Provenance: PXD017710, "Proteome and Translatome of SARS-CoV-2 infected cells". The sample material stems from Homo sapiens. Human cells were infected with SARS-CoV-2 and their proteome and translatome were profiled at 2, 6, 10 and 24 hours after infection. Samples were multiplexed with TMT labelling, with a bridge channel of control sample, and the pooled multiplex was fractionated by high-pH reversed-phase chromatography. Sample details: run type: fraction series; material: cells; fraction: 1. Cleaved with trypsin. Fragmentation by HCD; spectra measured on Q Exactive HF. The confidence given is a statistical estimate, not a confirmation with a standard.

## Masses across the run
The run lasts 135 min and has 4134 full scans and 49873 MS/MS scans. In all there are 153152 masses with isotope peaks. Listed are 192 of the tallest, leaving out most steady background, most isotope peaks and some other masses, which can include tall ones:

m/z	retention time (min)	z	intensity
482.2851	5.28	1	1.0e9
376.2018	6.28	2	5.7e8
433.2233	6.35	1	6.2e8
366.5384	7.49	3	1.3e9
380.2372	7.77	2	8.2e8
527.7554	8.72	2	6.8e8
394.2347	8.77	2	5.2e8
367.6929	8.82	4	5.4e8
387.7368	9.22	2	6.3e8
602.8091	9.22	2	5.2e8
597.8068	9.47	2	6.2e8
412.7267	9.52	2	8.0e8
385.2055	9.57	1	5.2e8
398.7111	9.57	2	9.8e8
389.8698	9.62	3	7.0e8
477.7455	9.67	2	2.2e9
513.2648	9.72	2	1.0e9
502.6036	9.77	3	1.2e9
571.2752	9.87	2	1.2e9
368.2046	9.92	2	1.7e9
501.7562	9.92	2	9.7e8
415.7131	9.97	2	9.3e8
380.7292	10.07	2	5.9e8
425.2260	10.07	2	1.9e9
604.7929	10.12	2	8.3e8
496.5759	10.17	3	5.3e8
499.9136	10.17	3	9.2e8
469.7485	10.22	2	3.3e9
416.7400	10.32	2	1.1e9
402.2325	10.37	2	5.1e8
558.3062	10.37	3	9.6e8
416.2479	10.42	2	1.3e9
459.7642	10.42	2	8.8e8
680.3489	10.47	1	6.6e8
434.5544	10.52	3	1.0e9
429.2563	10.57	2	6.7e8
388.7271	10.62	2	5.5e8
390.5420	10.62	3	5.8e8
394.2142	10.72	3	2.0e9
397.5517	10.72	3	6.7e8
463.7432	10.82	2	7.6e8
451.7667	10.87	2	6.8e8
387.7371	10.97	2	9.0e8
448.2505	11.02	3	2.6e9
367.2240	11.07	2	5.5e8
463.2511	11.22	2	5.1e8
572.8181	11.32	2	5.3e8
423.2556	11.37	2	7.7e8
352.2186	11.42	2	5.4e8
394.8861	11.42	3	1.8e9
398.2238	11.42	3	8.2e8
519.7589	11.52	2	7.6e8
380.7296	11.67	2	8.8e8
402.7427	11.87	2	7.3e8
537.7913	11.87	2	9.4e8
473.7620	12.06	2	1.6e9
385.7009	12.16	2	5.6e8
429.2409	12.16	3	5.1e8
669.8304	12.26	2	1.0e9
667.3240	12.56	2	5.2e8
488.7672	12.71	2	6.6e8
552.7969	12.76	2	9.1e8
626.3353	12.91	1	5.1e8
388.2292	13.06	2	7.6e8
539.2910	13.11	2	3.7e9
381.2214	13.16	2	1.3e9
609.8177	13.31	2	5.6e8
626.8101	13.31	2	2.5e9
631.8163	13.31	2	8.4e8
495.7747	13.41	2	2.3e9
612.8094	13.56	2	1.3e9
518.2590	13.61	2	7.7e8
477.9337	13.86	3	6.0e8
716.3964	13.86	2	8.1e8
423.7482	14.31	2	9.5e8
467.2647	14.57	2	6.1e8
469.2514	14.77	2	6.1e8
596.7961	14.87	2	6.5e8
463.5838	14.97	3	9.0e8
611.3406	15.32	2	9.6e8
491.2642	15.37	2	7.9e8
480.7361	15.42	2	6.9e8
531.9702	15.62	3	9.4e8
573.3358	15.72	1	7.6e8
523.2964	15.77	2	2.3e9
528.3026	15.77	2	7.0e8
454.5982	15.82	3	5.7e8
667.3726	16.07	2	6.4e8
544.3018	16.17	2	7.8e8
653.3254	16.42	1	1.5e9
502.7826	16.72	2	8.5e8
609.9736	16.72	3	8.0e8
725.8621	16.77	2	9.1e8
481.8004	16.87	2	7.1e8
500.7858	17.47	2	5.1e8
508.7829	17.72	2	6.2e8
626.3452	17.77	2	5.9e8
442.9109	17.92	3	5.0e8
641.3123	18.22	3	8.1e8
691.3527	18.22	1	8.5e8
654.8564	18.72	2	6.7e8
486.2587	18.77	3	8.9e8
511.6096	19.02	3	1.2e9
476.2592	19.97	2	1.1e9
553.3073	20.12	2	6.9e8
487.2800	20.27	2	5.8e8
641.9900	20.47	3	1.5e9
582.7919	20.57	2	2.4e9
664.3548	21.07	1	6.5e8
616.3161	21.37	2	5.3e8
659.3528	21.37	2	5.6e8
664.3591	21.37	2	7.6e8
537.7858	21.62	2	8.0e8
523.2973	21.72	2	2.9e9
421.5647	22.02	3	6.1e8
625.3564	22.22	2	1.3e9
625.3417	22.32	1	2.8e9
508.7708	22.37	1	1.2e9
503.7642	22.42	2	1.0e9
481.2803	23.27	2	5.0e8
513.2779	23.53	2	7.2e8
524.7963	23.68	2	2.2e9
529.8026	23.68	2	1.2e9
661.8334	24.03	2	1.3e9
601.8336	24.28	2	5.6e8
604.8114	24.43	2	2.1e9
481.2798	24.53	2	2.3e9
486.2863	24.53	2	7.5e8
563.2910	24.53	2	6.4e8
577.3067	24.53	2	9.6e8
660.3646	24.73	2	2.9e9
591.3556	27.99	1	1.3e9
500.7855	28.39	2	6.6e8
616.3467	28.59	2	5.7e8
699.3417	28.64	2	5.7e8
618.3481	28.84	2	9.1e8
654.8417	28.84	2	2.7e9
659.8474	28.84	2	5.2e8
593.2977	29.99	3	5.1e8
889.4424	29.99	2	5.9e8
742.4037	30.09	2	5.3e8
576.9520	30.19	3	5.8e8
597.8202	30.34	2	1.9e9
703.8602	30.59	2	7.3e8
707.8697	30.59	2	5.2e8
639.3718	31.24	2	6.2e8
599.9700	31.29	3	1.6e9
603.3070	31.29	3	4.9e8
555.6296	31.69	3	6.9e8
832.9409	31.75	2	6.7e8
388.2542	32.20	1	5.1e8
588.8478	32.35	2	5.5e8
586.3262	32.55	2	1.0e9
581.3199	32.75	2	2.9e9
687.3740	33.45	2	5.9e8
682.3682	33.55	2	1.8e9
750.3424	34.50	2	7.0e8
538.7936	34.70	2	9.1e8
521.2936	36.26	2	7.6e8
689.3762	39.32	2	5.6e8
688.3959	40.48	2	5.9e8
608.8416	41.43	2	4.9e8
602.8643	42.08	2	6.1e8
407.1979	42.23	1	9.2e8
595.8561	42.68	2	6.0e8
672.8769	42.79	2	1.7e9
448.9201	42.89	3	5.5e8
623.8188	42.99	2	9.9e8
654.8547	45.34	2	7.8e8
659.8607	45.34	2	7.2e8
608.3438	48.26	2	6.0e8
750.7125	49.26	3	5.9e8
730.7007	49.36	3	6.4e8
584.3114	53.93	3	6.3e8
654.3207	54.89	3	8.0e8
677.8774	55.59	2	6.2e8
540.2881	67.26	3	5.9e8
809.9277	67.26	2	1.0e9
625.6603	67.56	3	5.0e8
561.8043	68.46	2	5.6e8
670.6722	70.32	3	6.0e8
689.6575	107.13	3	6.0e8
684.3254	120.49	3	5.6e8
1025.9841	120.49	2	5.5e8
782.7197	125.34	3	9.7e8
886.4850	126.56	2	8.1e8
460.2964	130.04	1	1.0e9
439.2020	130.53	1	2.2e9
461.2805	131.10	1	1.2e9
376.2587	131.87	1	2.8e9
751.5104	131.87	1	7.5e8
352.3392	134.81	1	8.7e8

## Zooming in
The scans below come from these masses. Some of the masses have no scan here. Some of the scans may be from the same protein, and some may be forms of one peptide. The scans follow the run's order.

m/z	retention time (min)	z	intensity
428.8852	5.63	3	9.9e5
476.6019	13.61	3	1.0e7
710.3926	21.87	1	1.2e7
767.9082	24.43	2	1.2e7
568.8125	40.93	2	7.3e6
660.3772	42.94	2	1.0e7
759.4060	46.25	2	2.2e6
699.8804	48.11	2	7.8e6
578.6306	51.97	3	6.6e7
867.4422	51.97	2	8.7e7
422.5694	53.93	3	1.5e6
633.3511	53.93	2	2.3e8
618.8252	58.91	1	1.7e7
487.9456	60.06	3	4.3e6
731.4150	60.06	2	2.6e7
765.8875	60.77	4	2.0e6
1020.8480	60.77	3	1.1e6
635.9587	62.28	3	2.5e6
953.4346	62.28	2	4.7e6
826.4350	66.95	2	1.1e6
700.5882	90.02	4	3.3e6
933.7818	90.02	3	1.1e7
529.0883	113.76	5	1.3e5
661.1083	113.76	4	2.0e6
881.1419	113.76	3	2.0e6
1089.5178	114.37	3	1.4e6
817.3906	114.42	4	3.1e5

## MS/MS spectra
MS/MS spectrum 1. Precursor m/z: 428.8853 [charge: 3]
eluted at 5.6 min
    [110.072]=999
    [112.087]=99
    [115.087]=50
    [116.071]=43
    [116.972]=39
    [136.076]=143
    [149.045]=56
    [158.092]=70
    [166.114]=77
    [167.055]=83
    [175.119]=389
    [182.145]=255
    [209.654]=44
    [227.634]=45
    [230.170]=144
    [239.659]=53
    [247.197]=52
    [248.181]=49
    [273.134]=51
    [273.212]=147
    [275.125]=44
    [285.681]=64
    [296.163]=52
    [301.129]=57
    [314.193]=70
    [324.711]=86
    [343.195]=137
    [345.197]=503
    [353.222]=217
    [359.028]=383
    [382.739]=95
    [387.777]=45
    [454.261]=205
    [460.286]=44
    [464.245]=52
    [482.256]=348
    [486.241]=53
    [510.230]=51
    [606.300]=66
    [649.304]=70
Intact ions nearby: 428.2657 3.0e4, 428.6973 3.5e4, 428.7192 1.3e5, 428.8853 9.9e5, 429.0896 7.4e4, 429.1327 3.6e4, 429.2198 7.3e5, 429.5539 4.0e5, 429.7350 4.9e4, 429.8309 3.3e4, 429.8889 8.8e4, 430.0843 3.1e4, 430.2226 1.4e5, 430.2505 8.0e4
Candidate sequences:
1) [+229.1629]-DHHYGDRR 99%
Source protein: Chromodomain-helicase-DNA-binding protein 2 (CHD2, O14647)
Fragment matches: 110.072 is H immonium, 112.087 is R-NH3 immonium, 136.076 is Y immonium, 158.092 is y1-NH3, 166.114 is y2++, 175.119 is y1, 230.170 is cleaved tag, 273.134 is internal-HY-CO, 275.125 is internal-HH, 301.129 is internal-HY, 314.193 is y2-NH3, 345.197 is b1, 454.261 is a2, 464.245 is b2-H2O, 482.256 is b2, 486.241 is y4-NH3, 649.304 is y5-NH3

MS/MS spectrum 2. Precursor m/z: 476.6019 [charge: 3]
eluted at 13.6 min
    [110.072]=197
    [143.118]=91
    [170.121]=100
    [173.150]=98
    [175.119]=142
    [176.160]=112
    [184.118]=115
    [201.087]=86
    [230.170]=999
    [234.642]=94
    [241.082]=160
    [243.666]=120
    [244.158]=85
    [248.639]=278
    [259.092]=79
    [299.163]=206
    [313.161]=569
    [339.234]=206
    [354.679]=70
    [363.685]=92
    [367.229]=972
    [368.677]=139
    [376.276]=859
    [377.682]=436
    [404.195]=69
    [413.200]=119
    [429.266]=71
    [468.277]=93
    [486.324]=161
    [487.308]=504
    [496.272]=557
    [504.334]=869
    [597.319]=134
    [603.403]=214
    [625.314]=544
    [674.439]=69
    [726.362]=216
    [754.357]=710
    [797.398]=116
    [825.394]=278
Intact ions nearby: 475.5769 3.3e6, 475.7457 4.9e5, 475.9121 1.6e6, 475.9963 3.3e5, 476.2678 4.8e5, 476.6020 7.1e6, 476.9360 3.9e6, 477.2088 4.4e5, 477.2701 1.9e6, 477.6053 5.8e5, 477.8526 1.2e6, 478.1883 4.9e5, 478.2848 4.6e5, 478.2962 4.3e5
Candidate sequences:
1) [+229.1629]-HEEEAVQK[+229.1629] 99%
Source protein: Rab3 GTPase-activating protein non-catalytic subunit (RAB3GAP2, Q9H2M9)
Fragment matches: 110.072 is H immonium, 184.118 is b1++, 201.087 is internal-EA, 230.170 is cleaved tag, 241.082 is internal-EE-H2O, 244.158 is y2-NH3++, 248.639 is b2++, 259.092 is internal-EE, 313.161 is b3++, 339.234 is a1, 367.229 is b1, 368.677 is b4-H2O++, 376.276 is y1, 377.682 is b4++, 404.195 is b5-H2O++, 413.200 is b5++, 468.277 is a2, 486.324 is y2-H2O, 487.308 is y2-NH3, 496.272 is b2, 504.334 is y2, 597.319 is a3, 603.403 is y3, 625.314 is b3, 674.439 is y4, 726.362 is a4, 754.357 is b4, 797.398 is a5, 825.394 is b5

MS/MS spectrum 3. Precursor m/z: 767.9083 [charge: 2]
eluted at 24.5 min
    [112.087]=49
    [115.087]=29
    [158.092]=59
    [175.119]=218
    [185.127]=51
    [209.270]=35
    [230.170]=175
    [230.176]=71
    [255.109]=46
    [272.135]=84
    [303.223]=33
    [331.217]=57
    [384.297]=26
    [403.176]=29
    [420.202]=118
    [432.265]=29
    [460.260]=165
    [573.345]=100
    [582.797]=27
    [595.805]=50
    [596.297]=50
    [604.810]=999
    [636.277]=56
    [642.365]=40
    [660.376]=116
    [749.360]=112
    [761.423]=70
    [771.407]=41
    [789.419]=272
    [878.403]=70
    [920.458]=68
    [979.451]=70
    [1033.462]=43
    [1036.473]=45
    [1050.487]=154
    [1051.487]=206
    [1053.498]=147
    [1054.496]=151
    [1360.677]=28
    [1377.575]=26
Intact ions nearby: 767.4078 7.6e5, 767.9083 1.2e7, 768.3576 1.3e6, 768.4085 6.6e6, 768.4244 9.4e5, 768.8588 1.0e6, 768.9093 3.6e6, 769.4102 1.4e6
Candidate sequences: unknown

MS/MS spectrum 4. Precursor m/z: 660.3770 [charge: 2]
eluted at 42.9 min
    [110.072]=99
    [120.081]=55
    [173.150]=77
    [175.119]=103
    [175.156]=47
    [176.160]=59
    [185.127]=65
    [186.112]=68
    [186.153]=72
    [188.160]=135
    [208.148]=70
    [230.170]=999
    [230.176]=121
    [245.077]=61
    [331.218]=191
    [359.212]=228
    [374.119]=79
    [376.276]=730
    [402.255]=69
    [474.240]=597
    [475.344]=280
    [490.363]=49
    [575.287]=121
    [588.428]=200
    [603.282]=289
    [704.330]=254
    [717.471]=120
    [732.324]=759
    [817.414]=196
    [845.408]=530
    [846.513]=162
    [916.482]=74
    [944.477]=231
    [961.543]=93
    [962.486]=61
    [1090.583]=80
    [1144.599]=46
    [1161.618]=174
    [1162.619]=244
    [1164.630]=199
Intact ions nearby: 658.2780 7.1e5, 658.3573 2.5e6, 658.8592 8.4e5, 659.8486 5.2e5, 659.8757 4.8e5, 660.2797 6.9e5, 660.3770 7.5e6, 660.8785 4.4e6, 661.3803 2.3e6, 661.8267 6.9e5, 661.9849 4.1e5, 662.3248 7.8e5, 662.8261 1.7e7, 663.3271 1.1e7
Candidate sequences:
1) [+229.1629]-EDEELVK[+229.1629] 99%
Source protein: ATP-binding cassette sub-family C member 2 (ABCC2, Q92887)
Fragment matches: 230.170 is cleaved tag, 245.077 is internal-DE, 331.218 is a1, 359.212 is b1, 374.119 is internal-DEE, 376.276 is y1, 474.240 is b2, 475.344 is y2, 575.287 is a3, 588.428 is y3, 603.282 is b3, 704.330 is a4, 717.471 is y4, 732.324 is b4, 817.414 is a5, 845.408 is b5, 846.513 is y5, 916.482 is a6, 944.477 is b6, 961.543 is y6

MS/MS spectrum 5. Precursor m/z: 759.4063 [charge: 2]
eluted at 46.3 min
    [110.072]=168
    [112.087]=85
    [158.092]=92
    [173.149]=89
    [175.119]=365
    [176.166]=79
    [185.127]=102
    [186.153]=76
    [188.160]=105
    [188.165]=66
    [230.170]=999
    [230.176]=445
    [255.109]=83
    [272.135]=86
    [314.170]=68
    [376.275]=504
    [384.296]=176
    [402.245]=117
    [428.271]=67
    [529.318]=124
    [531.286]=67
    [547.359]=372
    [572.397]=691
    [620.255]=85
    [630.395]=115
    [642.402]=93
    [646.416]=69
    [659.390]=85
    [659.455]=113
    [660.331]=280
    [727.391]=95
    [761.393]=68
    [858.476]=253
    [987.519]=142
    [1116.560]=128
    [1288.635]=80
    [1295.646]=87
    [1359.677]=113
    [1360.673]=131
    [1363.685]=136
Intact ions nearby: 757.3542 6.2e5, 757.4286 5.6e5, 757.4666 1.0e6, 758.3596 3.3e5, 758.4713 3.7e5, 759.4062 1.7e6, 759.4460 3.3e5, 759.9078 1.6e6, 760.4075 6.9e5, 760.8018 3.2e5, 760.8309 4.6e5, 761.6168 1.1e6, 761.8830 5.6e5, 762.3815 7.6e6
Candidate sequences:
1) [+229.1629]-PTTLTDEEINR 99%
Source protein: C-1-tetrahydrofolate synthase, cytoplasmic (MTHFD1, P11586)
Fragment matches: 112.087 is R-NH3 immonium, 158.092 is y1-NH3, 175.119 is y1, 230.170 is cleaved tag, 272.135 is y2-NH3, 402.245 is y3, 428.271 is b2, 529.318 is b3, 531.286 is y4, 642.402 is b4, 660.331 is y5, 858.476 is b6, 987.519 is b7, 1116.560 is b8

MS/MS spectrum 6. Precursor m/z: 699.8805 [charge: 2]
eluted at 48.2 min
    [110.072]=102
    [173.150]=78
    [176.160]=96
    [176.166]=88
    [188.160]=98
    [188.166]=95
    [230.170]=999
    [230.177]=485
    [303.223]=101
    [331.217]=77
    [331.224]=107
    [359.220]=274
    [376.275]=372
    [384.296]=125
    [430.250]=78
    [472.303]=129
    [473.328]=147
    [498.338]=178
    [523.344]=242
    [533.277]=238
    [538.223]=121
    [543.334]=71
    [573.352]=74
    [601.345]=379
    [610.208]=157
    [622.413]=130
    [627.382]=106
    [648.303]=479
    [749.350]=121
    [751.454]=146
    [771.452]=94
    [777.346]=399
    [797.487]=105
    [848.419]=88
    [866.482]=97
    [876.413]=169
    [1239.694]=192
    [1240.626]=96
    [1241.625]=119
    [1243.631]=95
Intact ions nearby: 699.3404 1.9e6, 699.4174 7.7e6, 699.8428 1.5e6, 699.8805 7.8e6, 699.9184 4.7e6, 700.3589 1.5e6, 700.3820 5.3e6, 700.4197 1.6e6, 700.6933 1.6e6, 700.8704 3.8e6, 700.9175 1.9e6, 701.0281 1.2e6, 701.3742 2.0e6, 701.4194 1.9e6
Candidate sequences:
1) [+229.1629]-TSDDEVFK[+229.1629] 99%
Source protein: Carboxypeptidase D (CPD, O75976)
Fragment matches: 230.170 is cleaved tag, 303.223 is a1, 331.217 is b1, 376.275 is y1, 523.344 is y2, 533.277 is b3, 622.413 is y3, 648.303 is b4, 749.350 is a5, 751.454 is y4, 777.346 is b5, 848.419 is a6, 866.482 is y5, 876.413 is b6

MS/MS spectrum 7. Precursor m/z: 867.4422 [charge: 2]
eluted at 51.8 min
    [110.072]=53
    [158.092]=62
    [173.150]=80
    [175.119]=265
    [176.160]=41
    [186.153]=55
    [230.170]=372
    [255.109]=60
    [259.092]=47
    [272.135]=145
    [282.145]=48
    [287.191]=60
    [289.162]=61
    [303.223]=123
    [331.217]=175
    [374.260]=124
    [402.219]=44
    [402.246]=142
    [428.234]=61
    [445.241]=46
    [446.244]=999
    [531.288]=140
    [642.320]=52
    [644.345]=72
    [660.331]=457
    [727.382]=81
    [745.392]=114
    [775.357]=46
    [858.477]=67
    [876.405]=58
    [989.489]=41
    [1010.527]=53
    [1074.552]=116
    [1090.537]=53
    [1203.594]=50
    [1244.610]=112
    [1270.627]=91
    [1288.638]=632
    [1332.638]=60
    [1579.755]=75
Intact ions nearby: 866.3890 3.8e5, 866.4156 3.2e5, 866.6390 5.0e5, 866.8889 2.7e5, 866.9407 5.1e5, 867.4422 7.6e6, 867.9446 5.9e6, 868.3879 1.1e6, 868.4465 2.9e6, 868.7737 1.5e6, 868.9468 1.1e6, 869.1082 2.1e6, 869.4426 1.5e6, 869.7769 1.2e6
Against scan 5, the neutral mass is about 216.07 Da heavier. Shared peaks include that scan's y1, y3, y4 and y5. Shifted by that mass: scan 5's b2 to 644.345 (b4 here), b3 to 745.392 (b5 here), b4 to 858.477 (b6 here), b6 to 1074.552 (b8 here), b7 to 1203.594 (b9 here).
Candidate sequences:
1) [+229.1629]-TDPTTLTDEEINR 99%
Source protein: C-1-tetrahydrofolate synthase, cytoplasmic (MTHFD1, P11586)
Fragment matches: 158.092 is y1-NH3, 175.119 is y1, 230.170 is cleaved tag, 259.092 is internal-EE, 272.135 is y2-NH3, 289.162 is y2, 303.223 is a1, 331.217 is b1, 402.246 is y3, 428.234 is b2-H2O, 446.244 is b2, 531.288 is y4, 642.320 is y5-H2O, 644.345 is b4, 660.331 is y5, 727.382 is b5-H2O, 745.392 is b5, 775.357 is y6, 858.477 is b6, 876.405 is y7, 989.489 is y8, 1074.552 is b8, 1090.537 is y9, 1203.594 is b9, 1270.627 is y11-H2O, 1288.638 is y11, 1332.638 is b10

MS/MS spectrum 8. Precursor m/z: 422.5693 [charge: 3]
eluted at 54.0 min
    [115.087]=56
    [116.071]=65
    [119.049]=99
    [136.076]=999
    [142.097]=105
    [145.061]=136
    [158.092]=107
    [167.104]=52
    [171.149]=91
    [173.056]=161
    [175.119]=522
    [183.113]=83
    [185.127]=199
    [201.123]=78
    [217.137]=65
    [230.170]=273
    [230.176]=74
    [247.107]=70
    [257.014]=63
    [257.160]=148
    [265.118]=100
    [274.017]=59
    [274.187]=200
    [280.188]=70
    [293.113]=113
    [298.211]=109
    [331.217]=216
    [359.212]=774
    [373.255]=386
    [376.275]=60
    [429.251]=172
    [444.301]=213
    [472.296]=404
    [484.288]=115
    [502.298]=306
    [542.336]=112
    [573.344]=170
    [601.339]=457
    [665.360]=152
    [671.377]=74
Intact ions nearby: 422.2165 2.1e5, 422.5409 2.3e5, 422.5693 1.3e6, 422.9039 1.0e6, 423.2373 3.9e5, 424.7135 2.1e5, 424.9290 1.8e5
Candidate sequences:
1) [+229.1629]-EIEYEVVR 99%
Source protein: Multifunctional protein CAD (CAD, P27708) (or a close relative)
Fragment matches: 136.076 is Y immonium, 158.092 is y1-NH3, 175.119 is y1, 230.170 is cleaved tag, 257.160 is y2-NH3, 265.118 is internal-EY-CO, 274.187 is y2, 293.113 is internal-EY, 331.217 is a1, 359.212 is b1, 373.255 is y3, 444.301 is a2, 472.296 is b2, 484.288 is y4-H2O, 502.298 is y4, 573.344 is a3, 601.339 is b3, 665.360 is y5

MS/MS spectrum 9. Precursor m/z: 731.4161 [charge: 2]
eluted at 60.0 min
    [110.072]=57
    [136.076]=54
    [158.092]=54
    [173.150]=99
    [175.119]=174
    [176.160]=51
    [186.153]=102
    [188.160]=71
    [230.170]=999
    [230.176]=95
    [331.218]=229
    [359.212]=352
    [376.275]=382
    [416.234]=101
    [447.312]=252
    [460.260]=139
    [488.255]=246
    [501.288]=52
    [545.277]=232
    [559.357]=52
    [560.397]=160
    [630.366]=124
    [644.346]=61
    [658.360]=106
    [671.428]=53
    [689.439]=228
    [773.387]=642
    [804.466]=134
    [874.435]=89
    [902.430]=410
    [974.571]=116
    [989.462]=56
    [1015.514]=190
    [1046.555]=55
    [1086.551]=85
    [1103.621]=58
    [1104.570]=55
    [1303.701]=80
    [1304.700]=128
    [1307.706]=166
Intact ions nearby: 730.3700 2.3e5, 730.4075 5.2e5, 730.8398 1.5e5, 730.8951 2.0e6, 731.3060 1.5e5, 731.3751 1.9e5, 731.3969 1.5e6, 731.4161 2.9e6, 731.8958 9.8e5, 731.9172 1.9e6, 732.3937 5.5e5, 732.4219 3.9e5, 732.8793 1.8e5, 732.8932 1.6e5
Candidate sequences:
1) [+229.1629]-EEGIDELAK[+229.1629] 99%
Source protein: Phosphoserine phosphatase (PSPH, P78330)
Fragment matches: 230.170 is cleaved tag, 331.218 is a1, 359.212 is b1, 376.275 is y1, 447.312 is y2, 460.260 is a2, 488.255 is b2, 545.277 is b3, 560.397 is y3, 630.366 is a4, 658.360 is b4, 671.428 is y4-H2O, 689.439 is y4, 773.387 is b5, 804.466 is y5, 874.435 is a6, 902.430 is b6, 974.571 is y7, 1015.514 is b7, 1086.551 is b8, 1103.621 is y8

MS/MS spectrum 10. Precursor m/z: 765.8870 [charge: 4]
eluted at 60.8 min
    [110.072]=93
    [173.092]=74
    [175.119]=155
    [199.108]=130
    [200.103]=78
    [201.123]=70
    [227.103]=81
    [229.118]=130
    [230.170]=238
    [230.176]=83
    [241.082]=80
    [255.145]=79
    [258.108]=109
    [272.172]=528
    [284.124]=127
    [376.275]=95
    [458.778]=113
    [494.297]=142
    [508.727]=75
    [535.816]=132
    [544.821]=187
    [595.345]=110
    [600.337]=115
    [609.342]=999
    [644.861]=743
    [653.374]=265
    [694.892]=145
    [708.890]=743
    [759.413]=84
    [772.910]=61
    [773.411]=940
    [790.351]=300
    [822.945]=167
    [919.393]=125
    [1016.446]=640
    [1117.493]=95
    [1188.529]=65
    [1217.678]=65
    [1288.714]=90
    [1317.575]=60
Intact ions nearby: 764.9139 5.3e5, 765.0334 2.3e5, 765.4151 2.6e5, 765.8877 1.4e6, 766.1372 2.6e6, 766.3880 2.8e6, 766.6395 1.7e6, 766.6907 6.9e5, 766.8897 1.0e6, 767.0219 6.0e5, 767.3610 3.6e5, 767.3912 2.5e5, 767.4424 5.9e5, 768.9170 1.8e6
Candidate sequences:
1) [+229.1629]-K[+229.1629]AEEATEAQEVVEATPEGAC[+57.0215]TEPR 99%
Source protein: Surfeit locus protein 6 (SURF6, O75683)
Fragment matches: 173.092 is internal-AT, 175.119 is y1, 199.108 is internal-TP, 200.103 is internal-AQ, 201.123 is internal-EV-CO, 227.103 is internal-PE, 229.118 is internal-EV, 230.170 is cleaved tag, 255.145 is y2-NH3, 258.108 is internal-QE, 272.172 is y2, 284.124 is internal-PEG, 458.778 is b4++, 494.297 is b5++, 508.727 is y9++, 535.816 is b6-H2O++, 544.821 is b6++, 600.337 is b7-H2O++, 609.342 is b7++, 644.861 is b8++, 708.890 is b9++, 773.411 is b10++, 790.351 is y7, 822.945 is b11++, 919.393 is y8, 1016.446 is y9, 1117.493 is y10, 1188.529 is y11, 1217.678 is b7, 1288.714 is b8, 1317.575 is y12

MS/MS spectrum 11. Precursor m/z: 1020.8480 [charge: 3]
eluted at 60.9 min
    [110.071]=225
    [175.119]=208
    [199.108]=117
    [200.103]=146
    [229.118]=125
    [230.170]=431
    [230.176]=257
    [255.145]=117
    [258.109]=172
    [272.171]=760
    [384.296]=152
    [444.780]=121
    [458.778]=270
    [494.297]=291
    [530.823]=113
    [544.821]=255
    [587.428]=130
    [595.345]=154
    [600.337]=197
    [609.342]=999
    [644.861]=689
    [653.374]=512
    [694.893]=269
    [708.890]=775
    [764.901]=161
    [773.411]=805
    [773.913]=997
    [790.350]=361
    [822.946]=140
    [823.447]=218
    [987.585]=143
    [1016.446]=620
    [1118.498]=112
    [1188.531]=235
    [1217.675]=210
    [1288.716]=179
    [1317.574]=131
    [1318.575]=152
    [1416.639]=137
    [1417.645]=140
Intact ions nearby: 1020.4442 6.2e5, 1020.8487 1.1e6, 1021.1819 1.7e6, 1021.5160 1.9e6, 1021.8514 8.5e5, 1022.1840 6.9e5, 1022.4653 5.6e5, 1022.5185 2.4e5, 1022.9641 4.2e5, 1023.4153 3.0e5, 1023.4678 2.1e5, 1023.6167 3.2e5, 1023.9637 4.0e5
The same neutral mass as scan 10, at another charge and at about the same time. Recurring here: scan 10's b10++, b11++, y1, y2, y7, y9, y11 and y12.
Candidate sequences:
1) [+229.1629]-K[+229.1629]AEEATEAQEVVEATPEGAC[+57.0215]TEPR 99%
Source protein: Surfeit locus protein 6 (SURF6, O75683)
Fragment matches: 175.119 is y1, 199.108 is internal-TP, 200.103 is internal-AQ, 229.118 is internal-EV, 230.170 is cleaved tag, 255.145 is y2-NH3, 258.109 is internal-QE, 272.171 is y2, 458.778 is b4++, 494.297 is b5++, 544.821 is b6++, 587.428 is b1, 600.337 is b7-H2O++, 609.342 is b7++, 644.861 is b8++, 708.890 is b9++, 764.901 is b10-NH3++, 773.411 is b10++, 773.913 is b10++ isotope, 790.350 is y7, 822.946 is b11++, 823.447 is b11++ isotope, 987.585 is b5, 1016.446 is y9, 1188.531 is y11, 1217.675 is b7, 1288.716 is b8, 1317.574 is y12, 1318.575 is y12 isotope, 1416.639 is y13, 1417.645 is y13 isotope

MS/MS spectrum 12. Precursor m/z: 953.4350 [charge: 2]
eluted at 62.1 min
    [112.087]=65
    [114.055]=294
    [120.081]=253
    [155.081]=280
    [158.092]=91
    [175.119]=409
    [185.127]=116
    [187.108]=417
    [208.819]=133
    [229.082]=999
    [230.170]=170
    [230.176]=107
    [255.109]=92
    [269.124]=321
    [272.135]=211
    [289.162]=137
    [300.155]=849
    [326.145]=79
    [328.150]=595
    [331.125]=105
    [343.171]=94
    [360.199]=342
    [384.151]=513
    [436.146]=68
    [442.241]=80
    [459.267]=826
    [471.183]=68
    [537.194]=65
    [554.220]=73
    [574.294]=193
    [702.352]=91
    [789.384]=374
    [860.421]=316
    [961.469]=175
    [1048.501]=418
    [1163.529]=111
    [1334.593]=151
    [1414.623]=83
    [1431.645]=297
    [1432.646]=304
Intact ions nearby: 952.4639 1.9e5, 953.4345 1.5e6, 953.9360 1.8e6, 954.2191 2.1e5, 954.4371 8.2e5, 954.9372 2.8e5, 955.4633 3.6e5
Candidate sequences:
1) [+42.0106]-ADVFPGNDSTASQDVANR 99%
Source protein: Protein kinase C alpha type (PRKCA, P17252)
Fragment matches: 112.087 is R-NH3 immonium, 114.055 is b1, 120.081 is F immonium, 155.081 is internal-PG, 158.092 is y1-NH3, 175.119 is y1, 229.082 is b2, 269.124 is internal-PGN, 272.135 is y2-NH3, 289.162 is y2, 300.155 is a3, 328.150 is b3, 331.125 is internal-SQD, 343.171 is y3-NH3, 360.199 is y3, 384.151 is internal-PGND, 442.241 is y4-NH3, 459.267 is y4, 471.183 is internal-PGNDS, 574.294 is y5, 702.352 is y6, 789.384 is y7, 860.421 is y8, 961.469 is y9, 1048.501 is y10, 1163.529 is y11, 1334.593 is y13, 1414.623 is y14-NH3, 1431.645 is y14, 1432.646 is y14 isotope

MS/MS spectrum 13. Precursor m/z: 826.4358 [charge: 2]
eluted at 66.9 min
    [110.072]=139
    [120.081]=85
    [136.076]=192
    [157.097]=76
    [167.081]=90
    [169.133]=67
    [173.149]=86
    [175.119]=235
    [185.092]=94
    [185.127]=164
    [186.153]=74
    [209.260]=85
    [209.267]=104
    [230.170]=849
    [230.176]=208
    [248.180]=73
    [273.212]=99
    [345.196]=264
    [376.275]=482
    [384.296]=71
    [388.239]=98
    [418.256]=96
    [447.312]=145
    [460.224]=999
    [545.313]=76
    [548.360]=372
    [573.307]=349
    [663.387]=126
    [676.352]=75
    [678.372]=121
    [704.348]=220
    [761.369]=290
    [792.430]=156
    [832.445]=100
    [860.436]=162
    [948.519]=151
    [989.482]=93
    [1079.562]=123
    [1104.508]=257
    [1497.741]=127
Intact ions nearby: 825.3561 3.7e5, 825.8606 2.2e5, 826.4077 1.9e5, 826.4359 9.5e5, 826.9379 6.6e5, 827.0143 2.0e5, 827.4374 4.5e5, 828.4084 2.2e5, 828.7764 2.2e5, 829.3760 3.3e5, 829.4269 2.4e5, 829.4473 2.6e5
Candidate sequences:
1) [+229.1629]-DDLMGVEDTAK[+229.1629] 99%
Source protein: Vacuolar protein sorting-associated protein 52 homolog (VPS52, Q8N1B4)
Fragment matches: 157.097 is internal-GV, 230.170 is cleaved tag, 345.196 is b1, 376.275 is y1, 447.312 is y2, 460.224 is b2, 545.313 is a3, 548.360 is y3, 573.307 is b3, 663.387 is y4, 676.352 is a4, 704.348 is b4, 761.369 is b5, 792.430 is y5, 832.445 is a6, 860.436 is b6, 948.519 is y7, 989.482 is b7, 1079.562 is y8, 1104.508 is b8

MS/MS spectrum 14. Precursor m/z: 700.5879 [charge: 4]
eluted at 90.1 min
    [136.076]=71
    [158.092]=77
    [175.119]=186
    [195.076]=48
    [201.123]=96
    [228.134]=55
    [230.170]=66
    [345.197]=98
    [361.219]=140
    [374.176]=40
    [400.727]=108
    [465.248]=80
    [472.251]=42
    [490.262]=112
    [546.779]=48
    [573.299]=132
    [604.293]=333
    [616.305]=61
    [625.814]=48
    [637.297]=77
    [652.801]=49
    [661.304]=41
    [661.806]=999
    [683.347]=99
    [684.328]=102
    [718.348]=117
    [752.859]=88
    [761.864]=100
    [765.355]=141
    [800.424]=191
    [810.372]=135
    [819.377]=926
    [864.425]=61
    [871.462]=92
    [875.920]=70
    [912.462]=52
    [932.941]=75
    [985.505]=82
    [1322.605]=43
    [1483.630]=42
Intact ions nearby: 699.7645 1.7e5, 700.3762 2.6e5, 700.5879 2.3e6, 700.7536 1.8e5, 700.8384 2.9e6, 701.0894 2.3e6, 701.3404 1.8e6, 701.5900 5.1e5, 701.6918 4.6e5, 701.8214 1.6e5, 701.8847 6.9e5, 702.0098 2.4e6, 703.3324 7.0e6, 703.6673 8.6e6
Candidate sequences:
1) [+229.1629]-DALRDEYDDLSDLNAVQM[+15.9949]ESVR 99%
Source protein: Membrane-associated progesterone receptor component 2 (PGRMC2, O15173)
Fragment matches: 136.076 is Y immonium, 158.092 is y1-NH3, 175.119 is y1, 201.123 is internal-LS, 228.134 is internal-LN, 230.170 is cleaved tag, 345.197 is b1, 361.219 is y3, 374.176 is y6-H2O++, 400.727 is b5++, 465.248 is b6++, 472.251 is y4-H2O, 490.262 is y4, 546.779 is b7++, 573.299 is y5-CH4SO, 604.293 is b8++, 637.297 is y5, 652.801 is b9-H2O++, 661.806 is b9++, 718.348 is b10++, 752.859 is b11-H2O++, 761.864 is b11++, 765.355 is y6, 800.424 is y7-CH4SO, 810.372 is b12-H2O++, 819.377 is b12++, 864.425 is y7, 871.462 is y8-CH4SO, 875.920 is b13++, 912.462 is b6-NH3, 932.941 is b14++, 985.505 is y9-CH4SO, 1322.605 is b9

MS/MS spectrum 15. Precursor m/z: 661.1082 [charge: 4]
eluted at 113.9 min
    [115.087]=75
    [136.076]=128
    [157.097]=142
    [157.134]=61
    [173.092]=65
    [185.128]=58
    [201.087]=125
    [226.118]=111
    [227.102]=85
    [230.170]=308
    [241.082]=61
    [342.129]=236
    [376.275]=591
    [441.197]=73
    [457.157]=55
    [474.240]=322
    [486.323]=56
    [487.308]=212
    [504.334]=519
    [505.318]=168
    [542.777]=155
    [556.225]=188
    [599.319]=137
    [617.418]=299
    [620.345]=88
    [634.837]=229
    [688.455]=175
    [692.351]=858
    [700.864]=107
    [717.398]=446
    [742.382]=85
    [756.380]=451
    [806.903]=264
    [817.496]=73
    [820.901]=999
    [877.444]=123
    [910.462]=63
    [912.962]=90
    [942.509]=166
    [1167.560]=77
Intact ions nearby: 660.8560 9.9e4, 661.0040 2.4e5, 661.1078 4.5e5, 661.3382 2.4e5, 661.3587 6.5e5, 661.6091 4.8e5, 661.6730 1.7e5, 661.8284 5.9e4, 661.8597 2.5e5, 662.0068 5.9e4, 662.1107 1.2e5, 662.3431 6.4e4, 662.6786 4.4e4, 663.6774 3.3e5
Candidate sequences:
1) [+229.1629]-EDVRPEEIADQELAEALQK[+229.1629] 99%
Source protein: Protein DDI1 homolog 2 (DDI2, Q5TDH0)
Fragment matches: 157.134 is internal-IA-CO, 173.092 is internal-AE-CO, 185.128 is internal-IA, 201.087 is internal-AE, 227.102 is internal-PE, 230.170 is cleaved tag, 376.275 is y1, 474.240 is b2, 486.323 is y2-H2O, 487.308 is y2-NH3, 504.334 is y2, 542.777 is b7++, 599.319 is b8++, 617.418 is y3, 634.837 is b9++, 688.455 is y4, 692.351 is b10++, 756.380 is b11++, 817.496 is y5, 820.901 is b12++, 877.444 is b13++, 912.962 is b14++

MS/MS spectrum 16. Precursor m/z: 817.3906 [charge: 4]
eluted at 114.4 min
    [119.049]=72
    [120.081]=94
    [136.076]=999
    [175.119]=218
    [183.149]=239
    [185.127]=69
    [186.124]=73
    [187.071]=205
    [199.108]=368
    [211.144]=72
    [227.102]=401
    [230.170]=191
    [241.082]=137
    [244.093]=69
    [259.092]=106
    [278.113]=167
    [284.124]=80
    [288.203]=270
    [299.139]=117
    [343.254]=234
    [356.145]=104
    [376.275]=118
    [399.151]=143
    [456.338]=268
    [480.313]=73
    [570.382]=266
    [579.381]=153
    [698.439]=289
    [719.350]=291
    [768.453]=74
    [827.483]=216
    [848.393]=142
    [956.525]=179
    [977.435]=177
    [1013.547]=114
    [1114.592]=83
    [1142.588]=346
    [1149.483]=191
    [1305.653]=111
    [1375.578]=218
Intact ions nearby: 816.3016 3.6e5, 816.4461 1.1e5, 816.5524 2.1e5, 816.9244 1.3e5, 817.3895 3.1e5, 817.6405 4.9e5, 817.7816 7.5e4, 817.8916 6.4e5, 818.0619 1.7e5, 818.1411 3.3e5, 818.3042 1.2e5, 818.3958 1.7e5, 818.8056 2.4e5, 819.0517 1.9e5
Candidate sequences:
1) [+229.1629]-LLNQEEGEYYNVPIPEGDEEGNMELR 99%
Source protein: Protein kinase C alpha type (PRKCA, P17252)
Fragment matches: 136.076 is Y immonium, 175.119 is y1, 183.149 is internal-PI-CO, 187.071 is internal-EG, 199.108 is internal-PE-CO, 211.144 is internal-PI, 227.102 is internal-PE, 230.170 is cleaved tag, 241.082 is internal-EE-H2O, 259.092 is internal-EE, 278.113 is internal-YN, 284.124 is internal-PEG, 288.203 is y2, 343.254 is b1, 399.151 is internal-PEGD, 456.338 is b2, 570.382 is b3, 698.439 is b4, 719.350 is y6, 827.483 is b5, 848.393 is y7, 956.525 is b6, 977.435 is y8, 1013.547 is b7, 1114.592 is a8, 1142.588 is b8, 1149.483 is y10, 1305.653 is b9, 1375.578 is y12

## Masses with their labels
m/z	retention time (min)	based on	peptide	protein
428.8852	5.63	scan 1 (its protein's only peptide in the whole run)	[+229.1629]-DHHYGDRR	CHD2 (rests on one peptide)
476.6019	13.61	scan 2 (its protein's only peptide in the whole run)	[+229.1629]-HEEEAVQK[+229.1629]	RAB3GAP2 (rests on one peptide)
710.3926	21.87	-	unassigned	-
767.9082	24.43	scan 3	unassigned	-
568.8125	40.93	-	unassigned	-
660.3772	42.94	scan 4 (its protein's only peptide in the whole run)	[+229.1629]-EDEELVK[+229.1629]	ABCC2 (rests on one peptide)
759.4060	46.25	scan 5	[+229.1629]-PTTLTDEEINR	MTHFD1
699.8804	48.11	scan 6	[+229.1629]-TSDDEVFK[+229.1629]	CPD
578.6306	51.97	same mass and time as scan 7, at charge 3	[+229.1629]-TDPTTLTDEEINR	MTHFD1
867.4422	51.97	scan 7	[+229.1629]-TDPTTLTDEEINR	MTHFD1
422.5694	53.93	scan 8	[+229.1629]-EIEYEVVR	CAD (or a close relative)
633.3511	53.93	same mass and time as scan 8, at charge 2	[+229.1629]-EIEYEVVR	CAD (or a close relative)
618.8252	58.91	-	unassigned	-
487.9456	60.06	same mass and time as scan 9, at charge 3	[+229.1629]-EEGIDELAK[+229.1629]	PSPH
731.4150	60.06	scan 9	[+229.1629]-EEGIDELAK[+229.1629]	PSPH
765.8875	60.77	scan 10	[+229.1629]-K[+229.1629]AEEATEAQEVVEATPEGAC[+57.0215]TEPR	SURF6
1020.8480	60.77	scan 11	[+229.1629]-K[+229.1629]AEEATEAQEVVEATPEGAC[+57.0215]TEPR	SURF6
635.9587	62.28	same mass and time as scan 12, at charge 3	[+42.0106]-ADVFPGNDSTASQDVANR	PRKCA
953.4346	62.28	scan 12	[+42.0106]-ADVFPGNDSTASQDVANR	PRKCA
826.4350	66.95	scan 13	[+229.1629]-DDLMGVEDTAK[+229.1629]	VPS52
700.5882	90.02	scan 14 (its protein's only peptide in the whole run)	[+229.1629]-DALRDEYDDLSDLNAVQM[+15.9949]ESVR	PGRMC2 (rests on one peptide)
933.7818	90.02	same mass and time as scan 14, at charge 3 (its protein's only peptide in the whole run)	[+229.1629]-DALRDEYDDLSDLNAVQM[+15.9949]ESVR	PGRMC2 (rests on one peptide)
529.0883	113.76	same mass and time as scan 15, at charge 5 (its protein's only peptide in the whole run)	[+229.1629]-EDVRPEEIADQELAEALQK[+229.1629]	DDI2 (rests on one peptide)
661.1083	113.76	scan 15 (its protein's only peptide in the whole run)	[+229.1629]-EDVRPEEIADQELAEALQK[+229.1629]	DDI2 (rests on one peptide)
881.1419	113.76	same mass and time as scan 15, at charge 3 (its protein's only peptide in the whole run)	[+229.1629]-EDVRPEEIADQELAEALQK[+229.1629]	DDI2 (rests on one peptide)
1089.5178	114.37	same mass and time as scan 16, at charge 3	[+229.1629]-LLNQEEGEYYNVPIPEGDEEGNMELR	PRKCA
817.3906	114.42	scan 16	[+229.1629]-LLNQEEGEYYNVPIPEGDEEGNMELR	PRKCA

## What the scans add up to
- Scans 5 and 7: 2 peptides of C-1-tetrahydrofolate synthase, cytoplasmic (MTHFD1, P11586). These scans cover residues 505-517 of its 935 residues.
- Scans 12 and 16: 2 peptides of Protein kinase C alpha type (PRKCA, P17252). These scans cover residues 2-19 and 277-302 of its 672 residues.